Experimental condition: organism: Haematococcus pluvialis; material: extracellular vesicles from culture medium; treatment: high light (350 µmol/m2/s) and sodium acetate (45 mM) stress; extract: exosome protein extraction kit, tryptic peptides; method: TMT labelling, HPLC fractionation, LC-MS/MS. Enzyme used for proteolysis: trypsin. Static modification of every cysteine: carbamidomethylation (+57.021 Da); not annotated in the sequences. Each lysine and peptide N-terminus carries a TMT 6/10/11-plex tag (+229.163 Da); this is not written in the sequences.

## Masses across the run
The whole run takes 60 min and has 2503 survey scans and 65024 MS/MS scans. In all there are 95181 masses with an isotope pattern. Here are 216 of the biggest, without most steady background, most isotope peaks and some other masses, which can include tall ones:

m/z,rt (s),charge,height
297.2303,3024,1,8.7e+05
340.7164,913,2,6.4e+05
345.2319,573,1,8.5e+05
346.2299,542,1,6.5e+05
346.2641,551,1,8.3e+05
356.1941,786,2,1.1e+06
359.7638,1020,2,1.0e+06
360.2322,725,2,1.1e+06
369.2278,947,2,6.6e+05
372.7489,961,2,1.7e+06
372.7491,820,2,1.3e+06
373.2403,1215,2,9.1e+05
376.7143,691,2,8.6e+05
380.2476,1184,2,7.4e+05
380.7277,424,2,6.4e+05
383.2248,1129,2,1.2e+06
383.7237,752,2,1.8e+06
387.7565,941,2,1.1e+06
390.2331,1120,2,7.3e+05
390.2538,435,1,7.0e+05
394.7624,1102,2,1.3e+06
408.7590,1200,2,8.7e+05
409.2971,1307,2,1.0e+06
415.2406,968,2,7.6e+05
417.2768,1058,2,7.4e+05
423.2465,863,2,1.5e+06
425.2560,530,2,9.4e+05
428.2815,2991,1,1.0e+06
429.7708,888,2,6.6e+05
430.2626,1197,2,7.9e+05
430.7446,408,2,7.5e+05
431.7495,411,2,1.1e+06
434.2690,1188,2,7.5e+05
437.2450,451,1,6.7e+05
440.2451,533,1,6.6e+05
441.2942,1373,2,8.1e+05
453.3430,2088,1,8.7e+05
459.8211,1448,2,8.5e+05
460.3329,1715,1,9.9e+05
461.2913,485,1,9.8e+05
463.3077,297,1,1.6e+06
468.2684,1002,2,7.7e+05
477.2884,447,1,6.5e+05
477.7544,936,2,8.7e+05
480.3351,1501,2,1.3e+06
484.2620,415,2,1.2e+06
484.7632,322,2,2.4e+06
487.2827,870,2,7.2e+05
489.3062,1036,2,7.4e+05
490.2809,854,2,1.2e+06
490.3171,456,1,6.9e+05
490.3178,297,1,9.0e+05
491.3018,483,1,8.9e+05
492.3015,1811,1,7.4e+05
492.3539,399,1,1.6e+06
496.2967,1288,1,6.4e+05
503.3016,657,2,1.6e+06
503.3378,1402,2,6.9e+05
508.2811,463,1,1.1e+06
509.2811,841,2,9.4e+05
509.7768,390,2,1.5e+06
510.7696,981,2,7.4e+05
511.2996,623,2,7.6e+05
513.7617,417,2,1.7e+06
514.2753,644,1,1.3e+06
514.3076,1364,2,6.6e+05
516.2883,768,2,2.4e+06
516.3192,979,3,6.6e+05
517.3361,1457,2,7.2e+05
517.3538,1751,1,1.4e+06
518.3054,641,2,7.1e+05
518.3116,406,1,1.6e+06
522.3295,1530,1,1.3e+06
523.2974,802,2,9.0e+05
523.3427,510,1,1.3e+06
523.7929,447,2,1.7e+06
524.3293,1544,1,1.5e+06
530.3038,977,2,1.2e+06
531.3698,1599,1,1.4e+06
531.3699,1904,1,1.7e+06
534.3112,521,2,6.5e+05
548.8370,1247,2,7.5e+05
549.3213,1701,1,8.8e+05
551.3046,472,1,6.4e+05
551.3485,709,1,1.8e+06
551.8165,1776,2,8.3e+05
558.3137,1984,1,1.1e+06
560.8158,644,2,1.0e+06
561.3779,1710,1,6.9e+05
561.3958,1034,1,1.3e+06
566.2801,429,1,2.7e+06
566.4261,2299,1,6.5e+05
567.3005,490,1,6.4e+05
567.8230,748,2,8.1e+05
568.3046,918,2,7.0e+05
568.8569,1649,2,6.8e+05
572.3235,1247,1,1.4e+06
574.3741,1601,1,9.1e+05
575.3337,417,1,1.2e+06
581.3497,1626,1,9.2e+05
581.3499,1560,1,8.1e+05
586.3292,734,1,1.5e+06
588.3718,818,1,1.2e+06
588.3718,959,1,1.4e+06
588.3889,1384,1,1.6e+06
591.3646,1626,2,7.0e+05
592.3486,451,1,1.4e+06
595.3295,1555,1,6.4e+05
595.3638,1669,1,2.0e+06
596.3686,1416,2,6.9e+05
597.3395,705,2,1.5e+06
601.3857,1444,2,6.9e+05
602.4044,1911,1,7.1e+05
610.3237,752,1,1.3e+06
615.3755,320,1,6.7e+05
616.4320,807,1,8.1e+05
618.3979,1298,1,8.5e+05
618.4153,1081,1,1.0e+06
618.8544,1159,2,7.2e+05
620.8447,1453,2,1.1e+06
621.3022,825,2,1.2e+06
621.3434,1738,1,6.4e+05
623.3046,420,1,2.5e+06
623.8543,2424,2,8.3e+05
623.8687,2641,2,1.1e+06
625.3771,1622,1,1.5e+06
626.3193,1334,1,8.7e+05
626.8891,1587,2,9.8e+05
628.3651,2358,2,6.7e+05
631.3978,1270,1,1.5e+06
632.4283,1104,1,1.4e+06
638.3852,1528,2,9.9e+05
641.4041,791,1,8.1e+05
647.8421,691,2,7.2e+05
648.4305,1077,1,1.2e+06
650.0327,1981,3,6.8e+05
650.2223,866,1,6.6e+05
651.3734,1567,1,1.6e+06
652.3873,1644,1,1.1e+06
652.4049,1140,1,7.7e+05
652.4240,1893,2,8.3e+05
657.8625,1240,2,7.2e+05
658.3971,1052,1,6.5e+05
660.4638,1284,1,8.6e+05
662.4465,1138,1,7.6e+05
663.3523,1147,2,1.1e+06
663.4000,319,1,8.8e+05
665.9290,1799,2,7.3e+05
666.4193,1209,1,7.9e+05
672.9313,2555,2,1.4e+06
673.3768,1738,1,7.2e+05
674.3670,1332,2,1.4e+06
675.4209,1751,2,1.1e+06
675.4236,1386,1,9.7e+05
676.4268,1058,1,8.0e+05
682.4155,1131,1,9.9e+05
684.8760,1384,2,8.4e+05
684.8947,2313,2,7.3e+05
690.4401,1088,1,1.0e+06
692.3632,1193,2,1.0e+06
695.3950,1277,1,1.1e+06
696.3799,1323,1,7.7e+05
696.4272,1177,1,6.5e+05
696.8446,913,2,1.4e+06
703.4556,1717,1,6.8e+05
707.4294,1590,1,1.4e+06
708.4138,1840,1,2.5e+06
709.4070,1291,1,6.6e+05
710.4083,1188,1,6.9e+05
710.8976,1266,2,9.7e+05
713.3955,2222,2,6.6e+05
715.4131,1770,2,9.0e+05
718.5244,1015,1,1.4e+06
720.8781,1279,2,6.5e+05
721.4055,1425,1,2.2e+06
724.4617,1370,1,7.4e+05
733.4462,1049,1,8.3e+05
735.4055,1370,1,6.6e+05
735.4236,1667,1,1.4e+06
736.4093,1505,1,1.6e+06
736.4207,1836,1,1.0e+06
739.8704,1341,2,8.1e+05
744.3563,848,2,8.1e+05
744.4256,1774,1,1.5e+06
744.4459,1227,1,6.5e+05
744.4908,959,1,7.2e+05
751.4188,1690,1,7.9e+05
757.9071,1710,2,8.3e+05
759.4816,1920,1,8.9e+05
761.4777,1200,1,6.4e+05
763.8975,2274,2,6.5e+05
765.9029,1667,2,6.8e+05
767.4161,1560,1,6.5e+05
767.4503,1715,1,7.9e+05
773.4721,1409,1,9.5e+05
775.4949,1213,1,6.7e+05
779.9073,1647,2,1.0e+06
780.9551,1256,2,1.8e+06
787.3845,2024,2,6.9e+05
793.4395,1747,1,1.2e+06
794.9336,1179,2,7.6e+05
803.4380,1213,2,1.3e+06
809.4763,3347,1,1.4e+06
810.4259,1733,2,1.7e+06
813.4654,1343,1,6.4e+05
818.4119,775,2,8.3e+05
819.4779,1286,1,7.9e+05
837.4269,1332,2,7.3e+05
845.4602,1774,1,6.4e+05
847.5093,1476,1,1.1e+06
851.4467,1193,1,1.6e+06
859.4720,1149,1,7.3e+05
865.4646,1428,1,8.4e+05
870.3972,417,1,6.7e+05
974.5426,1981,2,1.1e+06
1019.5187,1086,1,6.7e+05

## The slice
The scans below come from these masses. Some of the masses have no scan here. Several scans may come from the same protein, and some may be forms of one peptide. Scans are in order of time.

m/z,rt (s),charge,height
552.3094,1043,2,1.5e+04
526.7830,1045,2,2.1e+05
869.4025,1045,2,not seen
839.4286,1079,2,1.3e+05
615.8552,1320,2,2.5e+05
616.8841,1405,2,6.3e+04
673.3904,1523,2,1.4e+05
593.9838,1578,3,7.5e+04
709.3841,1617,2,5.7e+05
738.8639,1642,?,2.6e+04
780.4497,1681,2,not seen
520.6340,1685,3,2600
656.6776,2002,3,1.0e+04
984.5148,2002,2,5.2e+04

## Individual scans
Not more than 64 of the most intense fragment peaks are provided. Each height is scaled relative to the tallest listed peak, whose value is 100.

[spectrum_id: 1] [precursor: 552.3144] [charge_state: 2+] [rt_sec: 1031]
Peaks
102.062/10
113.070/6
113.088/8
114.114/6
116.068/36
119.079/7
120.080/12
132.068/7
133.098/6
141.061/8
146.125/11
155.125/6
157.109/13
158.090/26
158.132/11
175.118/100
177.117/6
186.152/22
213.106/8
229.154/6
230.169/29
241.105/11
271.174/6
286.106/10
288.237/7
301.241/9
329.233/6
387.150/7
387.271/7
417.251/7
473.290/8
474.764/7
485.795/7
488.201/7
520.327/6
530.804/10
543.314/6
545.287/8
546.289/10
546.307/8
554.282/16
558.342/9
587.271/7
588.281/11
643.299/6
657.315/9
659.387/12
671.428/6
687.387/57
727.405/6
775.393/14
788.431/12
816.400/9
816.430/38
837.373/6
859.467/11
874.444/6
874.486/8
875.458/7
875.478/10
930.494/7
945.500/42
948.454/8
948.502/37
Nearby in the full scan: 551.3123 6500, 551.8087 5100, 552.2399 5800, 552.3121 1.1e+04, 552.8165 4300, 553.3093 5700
Best match: VTQEELR
Confidence: probable, 95%
Peak identities:
* 157.109 = y1-H2O
* 158.090 = y1-NH3
* 175.118 = y1
* 230.169 = intact tag
* 271.174 = y2-NH3
* 301.241 = a1
* 329.233 = b1
* 387.150 = QEE internal
* 417.251 = y3
* 488.201 = TQEE internal
* 543.314 = p-H2O^2
* 546.289 = y4
* 558.342 = b3
* 657.315 = y5-NH3
* 659.387 = a4
* 687.387 = b4
* 775.393 = y6
* 788.431 = a5
* 816.430 = b5

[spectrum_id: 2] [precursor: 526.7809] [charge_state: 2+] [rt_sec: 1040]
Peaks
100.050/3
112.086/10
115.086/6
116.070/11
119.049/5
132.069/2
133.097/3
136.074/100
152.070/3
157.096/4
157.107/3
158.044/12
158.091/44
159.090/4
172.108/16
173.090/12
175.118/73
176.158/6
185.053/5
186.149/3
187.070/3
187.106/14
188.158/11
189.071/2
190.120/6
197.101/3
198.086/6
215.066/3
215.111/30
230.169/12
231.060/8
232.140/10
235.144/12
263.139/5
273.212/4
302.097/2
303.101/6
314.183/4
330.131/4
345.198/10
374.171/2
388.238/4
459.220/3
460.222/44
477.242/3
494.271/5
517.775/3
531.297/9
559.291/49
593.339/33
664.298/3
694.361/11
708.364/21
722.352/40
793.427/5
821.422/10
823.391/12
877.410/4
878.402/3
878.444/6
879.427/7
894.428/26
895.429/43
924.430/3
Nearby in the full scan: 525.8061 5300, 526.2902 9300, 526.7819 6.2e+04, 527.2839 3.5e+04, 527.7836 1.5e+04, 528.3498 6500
Best match: DDVYVGR
Confidence: probable, 85%
Peak identities:
* 112.086 = immonium R-NH3
* 136.074 = immonium Y
* 157.096 = VG internal
* 157.107 = y1-H2O
* 158.091 = y1-NH3
* 175.118 = y1
* 215.111 = y2-NH3
* 230.169 = intact tag
* 232.140 = y2
* 235.144 = VY-CO internal
* 263.139 = VY internal
* 314.183 = y3-NH3
* 345.198 = b1
* 460.222 = b2
* 477.242 = y4-NH3
* 494.271 = y4
* 517.775 = p-H2O^2
* 531.297 = a3
* 559.291 = b3
* 593.339 = y5
* 694.361 = a4
* 708.364 = y6
* 722.352 = b4
* 793.427 = a5
* 821.422 = b5
* 878.444 = b6

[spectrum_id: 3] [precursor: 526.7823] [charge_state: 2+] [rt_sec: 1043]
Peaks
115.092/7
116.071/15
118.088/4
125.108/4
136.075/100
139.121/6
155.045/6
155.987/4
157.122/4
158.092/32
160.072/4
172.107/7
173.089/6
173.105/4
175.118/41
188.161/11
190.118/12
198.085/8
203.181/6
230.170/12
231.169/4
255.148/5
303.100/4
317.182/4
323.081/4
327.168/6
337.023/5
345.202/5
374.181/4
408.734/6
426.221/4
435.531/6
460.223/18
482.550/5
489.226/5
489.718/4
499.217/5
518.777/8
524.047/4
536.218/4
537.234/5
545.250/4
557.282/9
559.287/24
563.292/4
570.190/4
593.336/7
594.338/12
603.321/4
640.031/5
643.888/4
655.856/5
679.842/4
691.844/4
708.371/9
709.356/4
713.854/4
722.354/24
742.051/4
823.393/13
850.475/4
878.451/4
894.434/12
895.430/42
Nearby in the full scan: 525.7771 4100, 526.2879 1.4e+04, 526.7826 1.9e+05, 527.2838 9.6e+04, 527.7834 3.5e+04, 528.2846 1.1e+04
Best match: DDVYVGR
Confidence: outside chance, 30%
Peak identities:
* 136.075 = immonium Y
* 158.092 = y1-NH3
* 175.118 = y1
* 230.170 = intact tag
* 345.202 = b1
* 460.223 = b2
* 559.287 = b3
* 593.336 = y5
* 708.371 = y6
* 722.354 = b4
* 878.451 = b6

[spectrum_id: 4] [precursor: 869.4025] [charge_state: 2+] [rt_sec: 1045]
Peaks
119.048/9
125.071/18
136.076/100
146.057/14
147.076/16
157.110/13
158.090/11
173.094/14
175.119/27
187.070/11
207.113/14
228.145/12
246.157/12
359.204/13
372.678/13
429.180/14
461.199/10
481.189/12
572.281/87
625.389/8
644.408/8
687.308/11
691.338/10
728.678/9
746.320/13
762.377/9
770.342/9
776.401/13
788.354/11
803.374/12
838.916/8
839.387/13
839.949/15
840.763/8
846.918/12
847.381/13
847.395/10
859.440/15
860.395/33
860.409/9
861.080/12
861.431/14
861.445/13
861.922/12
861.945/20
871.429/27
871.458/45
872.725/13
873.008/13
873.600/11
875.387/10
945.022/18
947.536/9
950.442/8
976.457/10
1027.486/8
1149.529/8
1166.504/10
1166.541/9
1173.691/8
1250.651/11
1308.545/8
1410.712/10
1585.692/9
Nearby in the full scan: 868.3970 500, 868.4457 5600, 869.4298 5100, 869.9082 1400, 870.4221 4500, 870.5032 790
Best match: EACTATSTDYYAR
Confidence: secure, 99%
Peak identities:
* 136.076 = immonium Y
* 158.090 = y1-NH3
* 175.119 = y1
* 228.145 = y2-H2O
* 246.157 = y2
* 572.281 = y4
* 687.308 = y5
* 691.338 = b4
* 762.377 = b5
* 770.342 = y6-H2O
* 788.354 = y6
* 860.395 = p-H2O^2
* 875.387 = y7
* 950.442 = b7
* 1166.504 = b9
* 1308.545 = y11

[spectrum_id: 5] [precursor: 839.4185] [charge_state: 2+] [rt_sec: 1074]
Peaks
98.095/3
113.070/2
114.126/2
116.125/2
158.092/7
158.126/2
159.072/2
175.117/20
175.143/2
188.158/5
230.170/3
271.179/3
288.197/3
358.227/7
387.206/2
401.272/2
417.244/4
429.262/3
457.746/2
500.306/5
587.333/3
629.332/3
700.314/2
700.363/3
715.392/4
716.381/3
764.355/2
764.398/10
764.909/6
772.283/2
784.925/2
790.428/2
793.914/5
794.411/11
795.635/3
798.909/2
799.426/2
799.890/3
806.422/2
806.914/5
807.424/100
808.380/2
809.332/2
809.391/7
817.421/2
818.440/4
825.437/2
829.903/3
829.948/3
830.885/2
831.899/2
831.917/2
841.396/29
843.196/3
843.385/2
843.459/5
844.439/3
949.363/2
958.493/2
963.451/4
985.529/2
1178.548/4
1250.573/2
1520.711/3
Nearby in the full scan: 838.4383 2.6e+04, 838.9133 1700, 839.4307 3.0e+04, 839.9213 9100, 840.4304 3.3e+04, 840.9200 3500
Best match: QAASGAGAAAM[+15.9949]EELR
Confidence: secure, 99%
Peak identities:
* 158.092 = y1-NH3
* 175.117 = y1
* 230.170 = intact tag
* 271.179 = y2-NH3
* 358.227 = b1
* 401.272 = a2
* 417.244 = y3
* 429.262 = b2
* 500.306 = b3
* 587.333 = b4
* 700.363 = y6-CH4SO
* 715.392 = b6
* 764.355 = y6
* 807.424 = p-CH4SO^2
* 825.437 = b8-H2O
* 843.459 = b8
* 963.451 = y9
* 985.529 = b10
* 1178.548 = y12

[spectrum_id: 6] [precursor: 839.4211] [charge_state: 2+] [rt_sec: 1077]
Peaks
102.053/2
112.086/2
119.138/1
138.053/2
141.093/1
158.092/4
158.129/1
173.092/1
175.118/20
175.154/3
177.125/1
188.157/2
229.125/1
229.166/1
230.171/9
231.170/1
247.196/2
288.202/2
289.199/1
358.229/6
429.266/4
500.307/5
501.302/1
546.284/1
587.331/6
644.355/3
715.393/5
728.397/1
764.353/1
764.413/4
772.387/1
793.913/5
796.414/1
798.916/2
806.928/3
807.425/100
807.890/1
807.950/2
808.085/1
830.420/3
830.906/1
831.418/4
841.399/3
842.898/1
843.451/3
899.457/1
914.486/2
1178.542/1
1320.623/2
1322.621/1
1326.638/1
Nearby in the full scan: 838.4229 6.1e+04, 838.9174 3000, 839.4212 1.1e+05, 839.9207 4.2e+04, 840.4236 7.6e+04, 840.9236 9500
The same precursor as scan 5 and at about the same time. Recurring here: that scan's b2, b3, b4, b6, b8, y1, y6 and y12.
Best match: QAASGAGAAAM[+15.9949]EELR
Confidence: secure, 99%
Peak identities:
* 112.086 = immonium R-NH3
* 158.092 = y1-NH3
* 175.118 = y1
* 230.171 = intact tag
* 288.202 = y2
* 358.229 = b1
* 429.266 = b2
* 500.307 = b3
* 546.284 = y4
* 587.331 = b4
* 644.355 = b5
* 715.393 = b6
* 764.353 = y6
* 807.425 = p-CH4SO^2
* 830.420 = p-H2O^2
* 830.906 = p-NH3^2
* 843.451 = b8
* 899.457 = y9-CH4SO
* 914.486 = b9
* 1178.542 = y12
* 1320.623 = y14
* 1326.638 = b13-CH4SO

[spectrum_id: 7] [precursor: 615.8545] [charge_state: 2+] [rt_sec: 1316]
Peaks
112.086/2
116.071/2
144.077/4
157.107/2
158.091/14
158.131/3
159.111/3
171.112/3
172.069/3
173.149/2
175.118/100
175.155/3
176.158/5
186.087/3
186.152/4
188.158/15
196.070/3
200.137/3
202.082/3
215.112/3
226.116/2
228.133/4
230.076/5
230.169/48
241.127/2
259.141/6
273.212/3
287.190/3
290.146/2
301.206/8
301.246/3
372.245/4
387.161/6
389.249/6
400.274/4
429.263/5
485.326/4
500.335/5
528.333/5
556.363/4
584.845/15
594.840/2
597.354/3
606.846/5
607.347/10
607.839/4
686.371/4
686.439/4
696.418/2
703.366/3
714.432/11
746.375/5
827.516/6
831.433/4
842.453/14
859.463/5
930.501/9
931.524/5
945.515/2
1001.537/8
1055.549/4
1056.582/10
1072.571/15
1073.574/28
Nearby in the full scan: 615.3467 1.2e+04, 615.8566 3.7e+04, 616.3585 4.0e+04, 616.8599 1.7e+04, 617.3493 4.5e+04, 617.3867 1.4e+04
Best match: AAGVSVINDR
Confidence: secure, 99%
Peak identities:
* 112.086 = immonium R-NH3
* 157.107 = y1-H2O
* 158.091 = y1-NH3
* 175.118 = y1
* 200.137 = IN-CO internal
* 202.082 = ND-CO internal
* 228.133 = IN internal
* 230.076 = ND internal
* 230.169 = intact tag
* 273.212 = a1
* 290.146 = y2
* 301.206 = b1
* 372.245 = b2
* 387.161 = y3-NH3
* 429.263 = b3
* 500.335 = a4
* 528.333 = b4
* 597.354 = b5-H2O
* 606.846 = p-H2O^2
* 607.347 = p-NH3^2
* 686.439 = a6
* 696.418 = b6-H2O
* 703.366 = y6
* 714.432 = b6
* 827.516 = b7
* 859.463 = y8
* 930.501 = y9
* 1056.582 = b9

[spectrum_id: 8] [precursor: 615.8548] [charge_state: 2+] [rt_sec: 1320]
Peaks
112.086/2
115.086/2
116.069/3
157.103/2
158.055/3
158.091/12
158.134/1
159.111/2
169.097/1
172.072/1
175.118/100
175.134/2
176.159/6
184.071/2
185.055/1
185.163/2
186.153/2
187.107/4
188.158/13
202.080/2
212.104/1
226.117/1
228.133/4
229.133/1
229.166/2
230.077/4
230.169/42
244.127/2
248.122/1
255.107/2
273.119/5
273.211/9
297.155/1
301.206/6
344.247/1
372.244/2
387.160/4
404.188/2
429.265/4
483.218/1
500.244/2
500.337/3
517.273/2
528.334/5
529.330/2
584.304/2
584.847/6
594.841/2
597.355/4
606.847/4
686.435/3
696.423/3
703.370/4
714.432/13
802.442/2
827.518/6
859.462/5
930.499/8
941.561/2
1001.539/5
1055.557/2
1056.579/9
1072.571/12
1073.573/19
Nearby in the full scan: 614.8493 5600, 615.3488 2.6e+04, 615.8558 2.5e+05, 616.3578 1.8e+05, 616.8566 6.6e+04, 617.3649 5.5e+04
Same precursor as scan 7 and at about the same time. Recurring here: that scan's b4, b6, b7, b9, y1, y6, y8 and y9.
Best match: AAGVSVINDR
Confidence: secure, 99%
Peak identities:
* 112.086 = immonium R-NH3
* 158.091 = y1-NH3
* 159.111 = VS-CO internal
* 169.097 = VS-H2O internal
* 175.118 = y1
* 187.107 = VS internal
* 202.080 = ND-CO internal
* 226.117 = GVS-H2O internal
* 228.133 = IN internal
* 230.077 = ND internal
* 230.169 = intact tag
* 244.127 = GVS internal
* 273.119 = y2-NH3
* 273.211 = a1
* 301.206 = b1
* 344.247 = a2
* 372.244 = b2
* 387.160 = y3-NH3
* 404.188 = y3
* 429.265 = b3
* 500.244 = y4-NH3
* 500.337 = a4
* 517.273 = y4
* 528.334 = b4
* 597.355 = b5-H2O
* 606.847 = p-H2O^2
* 686.435 = a6
* 696.423 = b6-H2O
* 703.370 = y6
* 714.432 = b6
* 802.442 = y7
* 827.518 = b7
* 859.462 = y8
* 930.499 = y9
* 941.561 = b8
* 1056.579 = b9

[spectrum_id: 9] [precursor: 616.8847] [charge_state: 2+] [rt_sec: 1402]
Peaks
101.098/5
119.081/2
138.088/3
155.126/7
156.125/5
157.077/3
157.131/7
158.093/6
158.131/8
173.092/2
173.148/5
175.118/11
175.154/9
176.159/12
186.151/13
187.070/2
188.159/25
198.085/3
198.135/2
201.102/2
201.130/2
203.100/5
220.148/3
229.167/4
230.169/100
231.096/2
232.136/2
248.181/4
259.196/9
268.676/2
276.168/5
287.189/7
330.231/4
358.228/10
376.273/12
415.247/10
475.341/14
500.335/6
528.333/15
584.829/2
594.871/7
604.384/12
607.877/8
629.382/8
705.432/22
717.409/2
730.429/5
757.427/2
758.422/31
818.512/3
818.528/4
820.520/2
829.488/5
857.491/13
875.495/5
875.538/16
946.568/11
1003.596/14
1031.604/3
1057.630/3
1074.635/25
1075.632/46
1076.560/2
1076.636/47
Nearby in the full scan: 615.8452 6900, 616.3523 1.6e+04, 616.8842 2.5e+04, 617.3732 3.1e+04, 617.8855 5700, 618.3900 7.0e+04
Best match: GAGITEVK
Confidence: secure, 99%
Peak identities:
* 230.169 = intact tag
* 259.196 = a1
* 287.189 = b1
* 330.231 = a2
* 358.228 = b2
* 376.273 = y1
* 415.247 = b3
* 475.341 = y2
* 500.335 = a4
* 528.333 = b4
* 604.384 = y3
* 607.877 = p-H2O^2
* 629.382 = b5
* 705.432 = y4
* 730.429 = a6
* 758.422 = b6
* 818.512 = y5
* 857.491 = b7
* 875.538 = y6
* 946.568 = y7

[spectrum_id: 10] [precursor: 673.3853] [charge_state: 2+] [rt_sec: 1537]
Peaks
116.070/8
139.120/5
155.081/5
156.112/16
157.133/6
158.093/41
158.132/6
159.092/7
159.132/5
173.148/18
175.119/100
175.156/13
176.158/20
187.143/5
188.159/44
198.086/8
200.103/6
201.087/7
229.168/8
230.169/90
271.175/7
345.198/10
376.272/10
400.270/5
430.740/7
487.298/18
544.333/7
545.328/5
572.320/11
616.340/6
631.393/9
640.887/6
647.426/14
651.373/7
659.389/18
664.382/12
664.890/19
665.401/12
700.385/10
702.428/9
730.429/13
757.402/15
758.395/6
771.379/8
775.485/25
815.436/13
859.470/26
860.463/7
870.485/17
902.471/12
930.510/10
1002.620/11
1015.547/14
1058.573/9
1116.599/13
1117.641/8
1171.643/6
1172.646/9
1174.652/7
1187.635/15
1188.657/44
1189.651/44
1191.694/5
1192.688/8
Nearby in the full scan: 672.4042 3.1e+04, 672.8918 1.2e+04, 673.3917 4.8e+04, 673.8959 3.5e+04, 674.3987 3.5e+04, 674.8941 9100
Best match: TLSQAEAQLR
Confidence: secure, 99%
Peak identities:
* 158.093 = y1-NH3
* 175.119 = y1
* 230.169 = intact tag
* 271.175 = y2-NH3
* 487.298 = y4
* 616.340 = y5
* 631.393 = a4
* 659.389 = b4
* 664.382 = p-H2O^2
* 664.890 = p-H2O^2 isotope
* 730.429 = b5
* 815.436 = y7
* 859.470 = b6
* 902.471 = y8
* 930.510 = b7
* 1015.547 = y9
* 1058.573 = b8
* 1171.643 = b9
* 1172.646 = b9 isotope

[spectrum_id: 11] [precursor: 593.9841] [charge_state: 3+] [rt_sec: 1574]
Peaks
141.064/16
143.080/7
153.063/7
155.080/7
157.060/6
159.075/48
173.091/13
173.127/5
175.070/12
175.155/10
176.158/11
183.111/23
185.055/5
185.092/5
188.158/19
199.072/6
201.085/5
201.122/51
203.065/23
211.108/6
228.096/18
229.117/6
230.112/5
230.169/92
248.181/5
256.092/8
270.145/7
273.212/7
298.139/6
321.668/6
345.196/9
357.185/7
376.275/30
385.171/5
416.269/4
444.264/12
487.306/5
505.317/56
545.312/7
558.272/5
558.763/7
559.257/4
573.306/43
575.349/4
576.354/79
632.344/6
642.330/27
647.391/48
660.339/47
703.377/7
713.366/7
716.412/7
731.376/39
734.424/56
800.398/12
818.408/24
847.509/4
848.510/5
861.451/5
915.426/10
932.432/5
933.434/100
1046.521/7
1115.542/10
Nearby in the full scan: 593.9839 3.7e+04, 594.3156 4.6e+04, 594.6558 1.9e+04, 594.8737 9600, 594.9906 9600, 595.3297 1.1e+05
Best match: LSDDAVEDTLDK isolated at M+1
Confidence: uncertain, 45%
Peak identities:
* 230.169 = intact tag
* 376.275 = y1
* 545.312 = b3
* 632.344 = a4
* 642.330 = b4-H2O
* 660.339 = b4
* 703.377 = a5
* 713.366 = b5-H2O
* 731.376 = b5

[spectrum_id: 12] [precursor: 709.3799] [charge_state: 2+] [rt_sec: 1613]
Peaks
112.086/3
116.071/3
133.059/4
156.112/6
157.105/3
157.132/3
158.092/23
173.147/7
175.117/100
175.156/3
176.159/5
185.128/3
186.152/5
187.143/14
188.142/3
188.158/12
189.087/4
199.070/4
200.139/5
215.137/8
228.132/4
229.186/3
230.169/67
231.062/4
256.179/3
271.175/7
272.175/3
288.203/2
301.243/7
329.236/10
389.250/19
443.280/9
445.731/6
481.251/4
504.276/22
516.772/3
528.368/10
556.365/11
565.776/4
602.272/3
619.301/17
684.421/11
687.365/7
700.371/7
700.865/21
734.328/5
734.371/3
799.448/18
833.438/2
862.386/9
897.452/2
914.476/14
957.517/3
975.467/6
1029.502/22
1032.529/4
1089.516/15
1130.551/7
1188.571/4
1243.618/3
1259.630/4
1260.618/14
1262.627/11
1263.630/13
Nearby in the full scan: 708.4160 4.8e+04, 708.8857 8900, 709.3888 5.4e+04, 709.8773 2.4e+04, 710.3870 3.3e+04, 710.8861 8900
Best match: VNLQDDDTLR
Confidence: secure, 99%
Peak identities:
* 112.086 = immonium R-NH3
* 158.092 = y1-NH3
* 175.117 = y1
* 187.143 = TL-CO internal
* 200.139 = NL-CO internal
* 215.137 = TL internal
* 228.132 = NL internal
* 230.169 = intact tag
* 231.062 = DD internal
* 271.175 = y2-NH3
* 288.203 = y2
* 301.243 = a1
* 329.236 = b1
* 389.250 = y3
* 443.280 = b2
* 504.276 = y4
* 528.368 = a3
* 556.365 = b3
* 602.272 = y5-NH3
* 619.301 = y5
* 684.421 = b4
* 700.371 = p-H2O^2
* 700.865 = p-NH3^2
* 734.328 = y6
* 799.448 = b5
* 862.386 = y7
* 897.452 = b6-NH3
* 914.476 = b6
* 975.467 = y8
* 1029.502 = b7
* 1089.516 = y9
* 1130.551 = b8
* 1243.618 = b9

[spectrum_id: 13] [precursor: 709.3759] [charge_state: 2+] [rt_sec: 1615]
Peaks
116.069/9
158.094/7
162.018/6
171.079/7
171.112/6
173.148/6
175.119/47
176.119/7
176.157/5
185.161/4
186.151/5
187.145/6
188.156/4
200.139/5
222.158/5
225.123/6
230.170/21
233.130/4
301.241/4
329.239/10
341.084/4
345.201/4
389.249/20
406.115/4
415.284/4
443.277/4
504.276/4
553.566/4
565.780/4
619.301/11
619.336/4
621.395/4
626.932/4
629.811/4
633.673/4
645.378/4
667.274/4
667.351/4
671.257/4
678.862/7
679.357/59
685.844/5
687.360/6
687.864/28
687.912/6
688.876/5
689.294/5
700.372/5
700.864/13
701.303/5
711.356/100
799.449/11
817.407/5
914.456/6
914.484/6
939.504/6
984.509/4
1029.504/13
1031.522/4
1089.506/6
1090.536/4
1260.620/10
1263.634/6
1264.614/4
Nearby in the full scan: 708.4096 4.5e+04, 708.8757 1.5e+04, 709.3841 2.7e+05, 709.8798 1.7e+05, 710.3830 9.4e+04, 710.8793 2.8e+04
Same precursor as scan 12 and at about the same time. Shared peaks include scan 12's b5, b6, b7, y1, y3, y4, y5 and y9.
Best match: VNLQDDDTLR
Confidence: secure, 99%
Peak identities:
* 158.094 = y1-NH3
* 175.119 = y1
* 230.170 = intact tag
* 301.241 = a1
* 329.239 = b1
* 389.249 = y3
* 415.284 = a2
* 443.277 = b2
* 504.276 = y4
* 619.301 = y5
* 700.372 = p-H2O^2
* 700.864 = p-NH3^2
* 799.449 = b5
* 914.484 = b6
* 1029.504 = b7
* 1089.506 = y9

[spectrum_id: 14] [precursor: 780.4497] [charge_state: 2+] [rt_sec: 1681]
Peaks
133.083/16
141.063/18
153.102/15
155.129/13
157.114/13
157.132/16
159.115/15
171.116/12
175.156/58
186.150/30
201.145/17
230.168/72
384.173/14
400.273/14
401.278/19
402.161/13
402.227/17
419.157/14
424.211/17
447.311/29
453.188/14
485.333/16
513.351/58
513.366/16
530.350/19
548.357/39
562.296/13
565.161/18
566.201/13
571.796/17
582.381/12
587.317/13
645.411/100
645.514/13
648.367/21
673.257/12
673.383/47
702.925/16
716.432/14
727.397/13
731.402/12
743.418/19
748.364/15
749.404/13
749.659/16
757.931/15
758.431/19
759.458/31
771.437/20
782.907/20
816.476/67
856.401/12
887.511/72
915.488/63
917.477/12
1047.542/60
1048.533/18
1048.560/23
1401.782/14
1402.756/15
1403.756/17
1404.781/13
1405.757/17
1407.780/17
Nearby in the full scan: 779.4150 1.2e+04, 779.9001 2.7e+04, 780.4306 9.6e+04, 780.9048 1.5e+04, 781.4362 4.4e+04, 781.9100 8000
Best match: GIICAGNPTAK
Confidence: secure, 99%
Peak identities:
* 230.168 = intact tag
* 400.273 = b2
* 447.311 = y2
* 530.350 = y3-H2O
* 548.357 = y3
* 645.411 = y4
* 673.383 = b4
* 759.458 = y5
* 816.476 = y6
* 887.511 = y7
* 915.488 = b7
* 1047.542 = y8

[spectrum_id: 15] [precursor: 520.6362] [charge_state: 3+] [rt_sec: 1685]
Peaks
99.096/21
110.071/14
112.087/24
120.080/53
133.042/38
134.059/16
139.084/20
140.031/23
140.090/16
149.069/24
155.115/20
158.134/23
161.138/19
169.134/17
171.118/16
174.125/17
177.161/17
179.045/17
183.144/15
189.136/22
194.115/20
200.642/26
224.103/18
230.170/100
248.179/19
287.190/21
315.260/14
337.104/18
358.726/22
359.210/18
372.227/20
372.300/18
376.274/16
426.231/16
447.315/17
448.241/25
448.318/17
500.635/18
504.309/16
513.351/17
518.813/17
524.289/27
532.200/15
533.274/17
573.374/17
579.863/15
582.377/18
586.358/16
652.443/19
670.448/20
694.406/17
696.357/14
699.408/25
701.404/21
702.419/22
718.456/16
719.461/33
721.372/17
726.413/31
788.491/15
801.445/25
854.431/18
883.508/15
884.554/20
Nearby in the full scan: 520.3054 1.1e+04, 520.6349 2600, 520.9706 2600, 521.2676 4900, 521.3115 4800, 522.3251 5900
Best match: GIICAGNPTAK
Confidence: probable, 90%
Peak identities:
* 133.042 = immonium C(cam)
* 230.170 = intact tag
* 287.190 = b1
* 376.274 = y1
* 447.315 = y2
* 726.413 = b5-H2O
* 801.445 = b6

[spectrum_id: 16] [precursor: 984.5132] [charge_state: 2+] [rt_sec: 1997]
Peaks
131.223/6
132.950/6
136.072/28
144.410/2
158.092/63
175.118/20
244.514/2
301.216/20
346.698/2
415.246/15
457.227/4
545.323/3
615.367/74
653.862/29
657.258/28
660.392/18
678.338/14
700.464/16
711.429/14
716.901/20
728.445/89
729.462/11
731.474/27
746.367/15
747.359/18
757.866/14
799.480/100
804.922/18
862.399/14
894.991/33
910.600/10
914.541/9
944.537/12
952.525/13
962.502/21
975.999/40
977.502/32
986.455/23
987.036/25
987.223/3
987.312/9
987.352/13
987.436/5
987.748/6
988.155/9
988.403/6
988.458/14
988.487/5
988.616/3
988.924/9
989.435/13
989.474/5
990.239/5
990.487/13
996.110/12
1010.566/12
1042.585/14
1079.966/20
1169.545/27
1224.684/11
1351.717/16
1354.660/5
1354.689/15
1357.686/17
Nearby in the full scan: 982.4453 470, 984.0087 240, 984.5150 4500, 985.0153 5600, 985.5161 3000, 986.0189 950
Best match: ANVTLAPNPDEVDEVR
Confidence: probable, 95%
Peak identities:
* 158.092 = y1-NH3
* 175.118 = y1
* 415.246 = b2
* 615.367 = b4
* 711.429 = b5-NH3
* 728.445 = b5
* 746.367 = y6
* 799.480 = b6
* 975.999 = p-NH3^2
* 1010.566 = b8
* 1169.545 = y10
* 1351.717 = b11

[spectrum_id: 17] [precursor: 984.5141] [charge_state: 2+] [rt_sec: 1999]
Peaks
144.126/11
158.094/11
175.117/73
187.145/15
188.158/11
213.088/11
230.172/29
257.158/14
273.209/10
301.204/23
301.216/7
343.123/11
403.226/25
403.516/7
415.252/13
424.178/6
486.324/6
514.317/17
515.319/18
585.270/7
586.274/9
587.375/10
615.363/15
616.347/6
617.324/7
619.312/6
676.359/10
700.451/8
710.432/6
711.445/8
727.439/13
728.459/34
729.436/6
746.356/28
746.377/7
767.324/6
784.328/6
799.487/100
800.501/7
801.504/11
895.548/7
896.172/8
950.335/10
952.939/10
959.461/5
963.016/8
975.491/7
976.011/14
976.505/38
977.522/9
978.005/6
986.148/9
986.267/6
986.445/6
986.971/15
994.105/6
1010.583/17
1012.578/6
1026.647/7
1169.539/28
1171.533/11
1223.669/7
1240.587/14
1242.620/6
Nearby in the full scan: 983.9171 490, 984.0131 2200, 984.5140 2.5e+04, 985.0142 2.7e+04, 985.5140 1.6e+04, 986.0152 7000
Same precursor as scan 16 and at about the same time. Recurring here: scan 16's b2, b4, b5, b6, b8, y1, y6 and y10.
Best match: ANVTLAPNPDEVDEVR
Confidence: secure, 99%
Peak identities:
* 158.094 = y1-NH3
* 175.117 = y1
* 213.088 = PD internal
* 230.172 = intact tag
* 257.158 = y2-NH3
* 273.209 = a1
* 301.204 = b1
* 403.226 = y3
* 415.252 = b2
* 424.178 = PNPD internal
* 486.324 = a3
* 514.317 = b3
* 585.270 = y10^2
* 615.363 = b4
* 617.324 = y5
* 700.451 = a5
* 710.432 = b5-H2O
* 728.459 = b5
* 746.377 = y6
* 799.487 = b6
* 975.491 = p-H2O^2
* 976.011 = p-NH3^2
* 1010.583 = b8
* 1169.539 = y10
* 1240.587 = y11

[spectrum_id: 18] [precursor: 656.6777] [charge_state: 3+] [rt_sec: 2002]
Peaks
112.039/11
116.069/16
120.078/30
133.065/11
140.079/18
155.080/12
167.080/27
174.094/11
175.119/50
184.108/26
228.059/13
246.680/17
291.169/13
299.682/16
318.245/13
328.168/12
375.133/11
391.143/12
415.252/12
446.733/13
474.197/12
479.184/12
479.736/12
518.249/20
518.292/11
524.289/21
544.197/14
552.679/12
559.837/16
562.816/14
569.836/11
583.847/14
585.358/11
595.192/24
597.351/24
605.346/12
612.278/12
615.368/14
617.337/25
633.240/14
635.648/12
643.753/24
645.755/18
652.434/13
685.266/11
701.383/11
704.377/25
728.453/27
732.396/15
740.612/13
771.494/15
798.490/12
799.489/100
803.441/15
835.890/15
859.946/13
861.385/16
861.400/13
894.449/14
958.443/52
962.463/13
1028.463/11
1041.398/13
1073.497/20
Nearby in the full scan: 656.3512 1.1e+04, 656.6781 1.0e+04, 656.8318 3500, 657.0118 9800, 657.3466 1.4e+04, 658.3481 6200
Same neutral mass as scan 16, at another charge and at about the same time. Shared peaks include scan 16's b2, b4, b5, b6 and y1.
Best match: ANVTLAPNPDEVDEVR
Confidence: secure, 99%
Peak identities:
* 175.119 = y1
* 415.252 = b2
* 479.736 = y8^2
* 518.249 = y4
* 597.351 = b4-H2O
* 612.278 = y11-NH3^2
* 615.368 = b4
* 617.337 = y5
* 685.266 = PDEVDE internal
* 728.453 = b5
* 771.494 = a6
* 799.489 = b6
* 861.400 = y7
* 958.443 = y8

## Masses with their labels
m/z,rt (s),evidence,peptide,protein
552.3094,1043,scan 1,VTQEELR,ipiHp1
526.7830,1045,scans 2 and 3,DDVYVGR,Semialdhyde_dh domain-containing protein (A0A699YRL5)
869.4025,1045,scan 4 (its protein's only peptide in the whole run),EACTATSTDYYAR,CRAL-TRIO domain-containing protein (A0A699Z7D7) (rests on one peptide)
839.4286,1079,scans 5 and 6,QAASGAGAAAM[+15.9949]EELR,Semialdhyde_dh domain-containing protein (A0A699YRL5)
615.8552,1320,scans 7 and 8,AAGVSVINDR,Semialdhyde_dh domain-containing protein (A0A699YRL5)
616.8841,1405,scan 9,GAGITEVK,Serine/threonine-protein phosphatase (A0A699YUQ8)
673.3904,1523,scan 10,TLSQAEAQLR,Serine/threonine-protein phosphatase (A0A699YUQ8)
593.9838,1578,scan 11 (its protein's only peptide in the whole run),LSDDAVEDTLDK isolated at M+1 (only a guess),"CULLIN_2 domain-containing protein (A0A699ZBG6), if the peptide is right (rests on one peptide)"
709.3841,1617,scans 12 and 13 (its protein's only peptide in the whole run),VNLQDDDTLR,CULLIN_2 domain-containing protein (A0A699ZBG6) (rests on one peptide)
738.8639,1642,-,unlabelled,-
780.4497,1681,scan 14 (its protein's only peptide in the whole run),GIICAGNPTAK,Uncharacterized protein (A0A699ZHZ5) (rests on one peptide)
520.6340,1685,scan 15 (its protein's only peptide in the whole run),GIICAGNPTAK,Uncharacterized protein (A0A699ZHZ5) (rests on one peptide)
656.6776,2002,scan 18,ANVTLAPNPDEVDEVR,ipiHp1
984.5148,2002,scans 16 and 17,ANVTLAPNPDEVDEVR,ipiHp1

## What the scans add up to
- Scans 1, 16, 17 and 18: 2 peptides of isopentenyl-diphosphate Delta-isomerase (ipiHp1, O81659, Haematococcus lacustris). These scans cover residues 231-246 and 248-254 of its 305 residues.
- Scans 2, 5, 6, 7 and 8: 3 peptides of Semialdhyde_dh domain-containing protein (HaLaN_00252, A0A699YRL5, Haematococcus lacustris). These scans cover residues 153-167, 264-273 and 288-294 of its 333 residues. Scan 3 may belong here too.
- Scans 9 and 10: 2 peptides of Serine/threonine-protein phosphatase (HaLaN_06933, A0A699YUQ8, Haematococcus lacustris). These scans cover residues 93-102 and 388-395 of its 403 residues.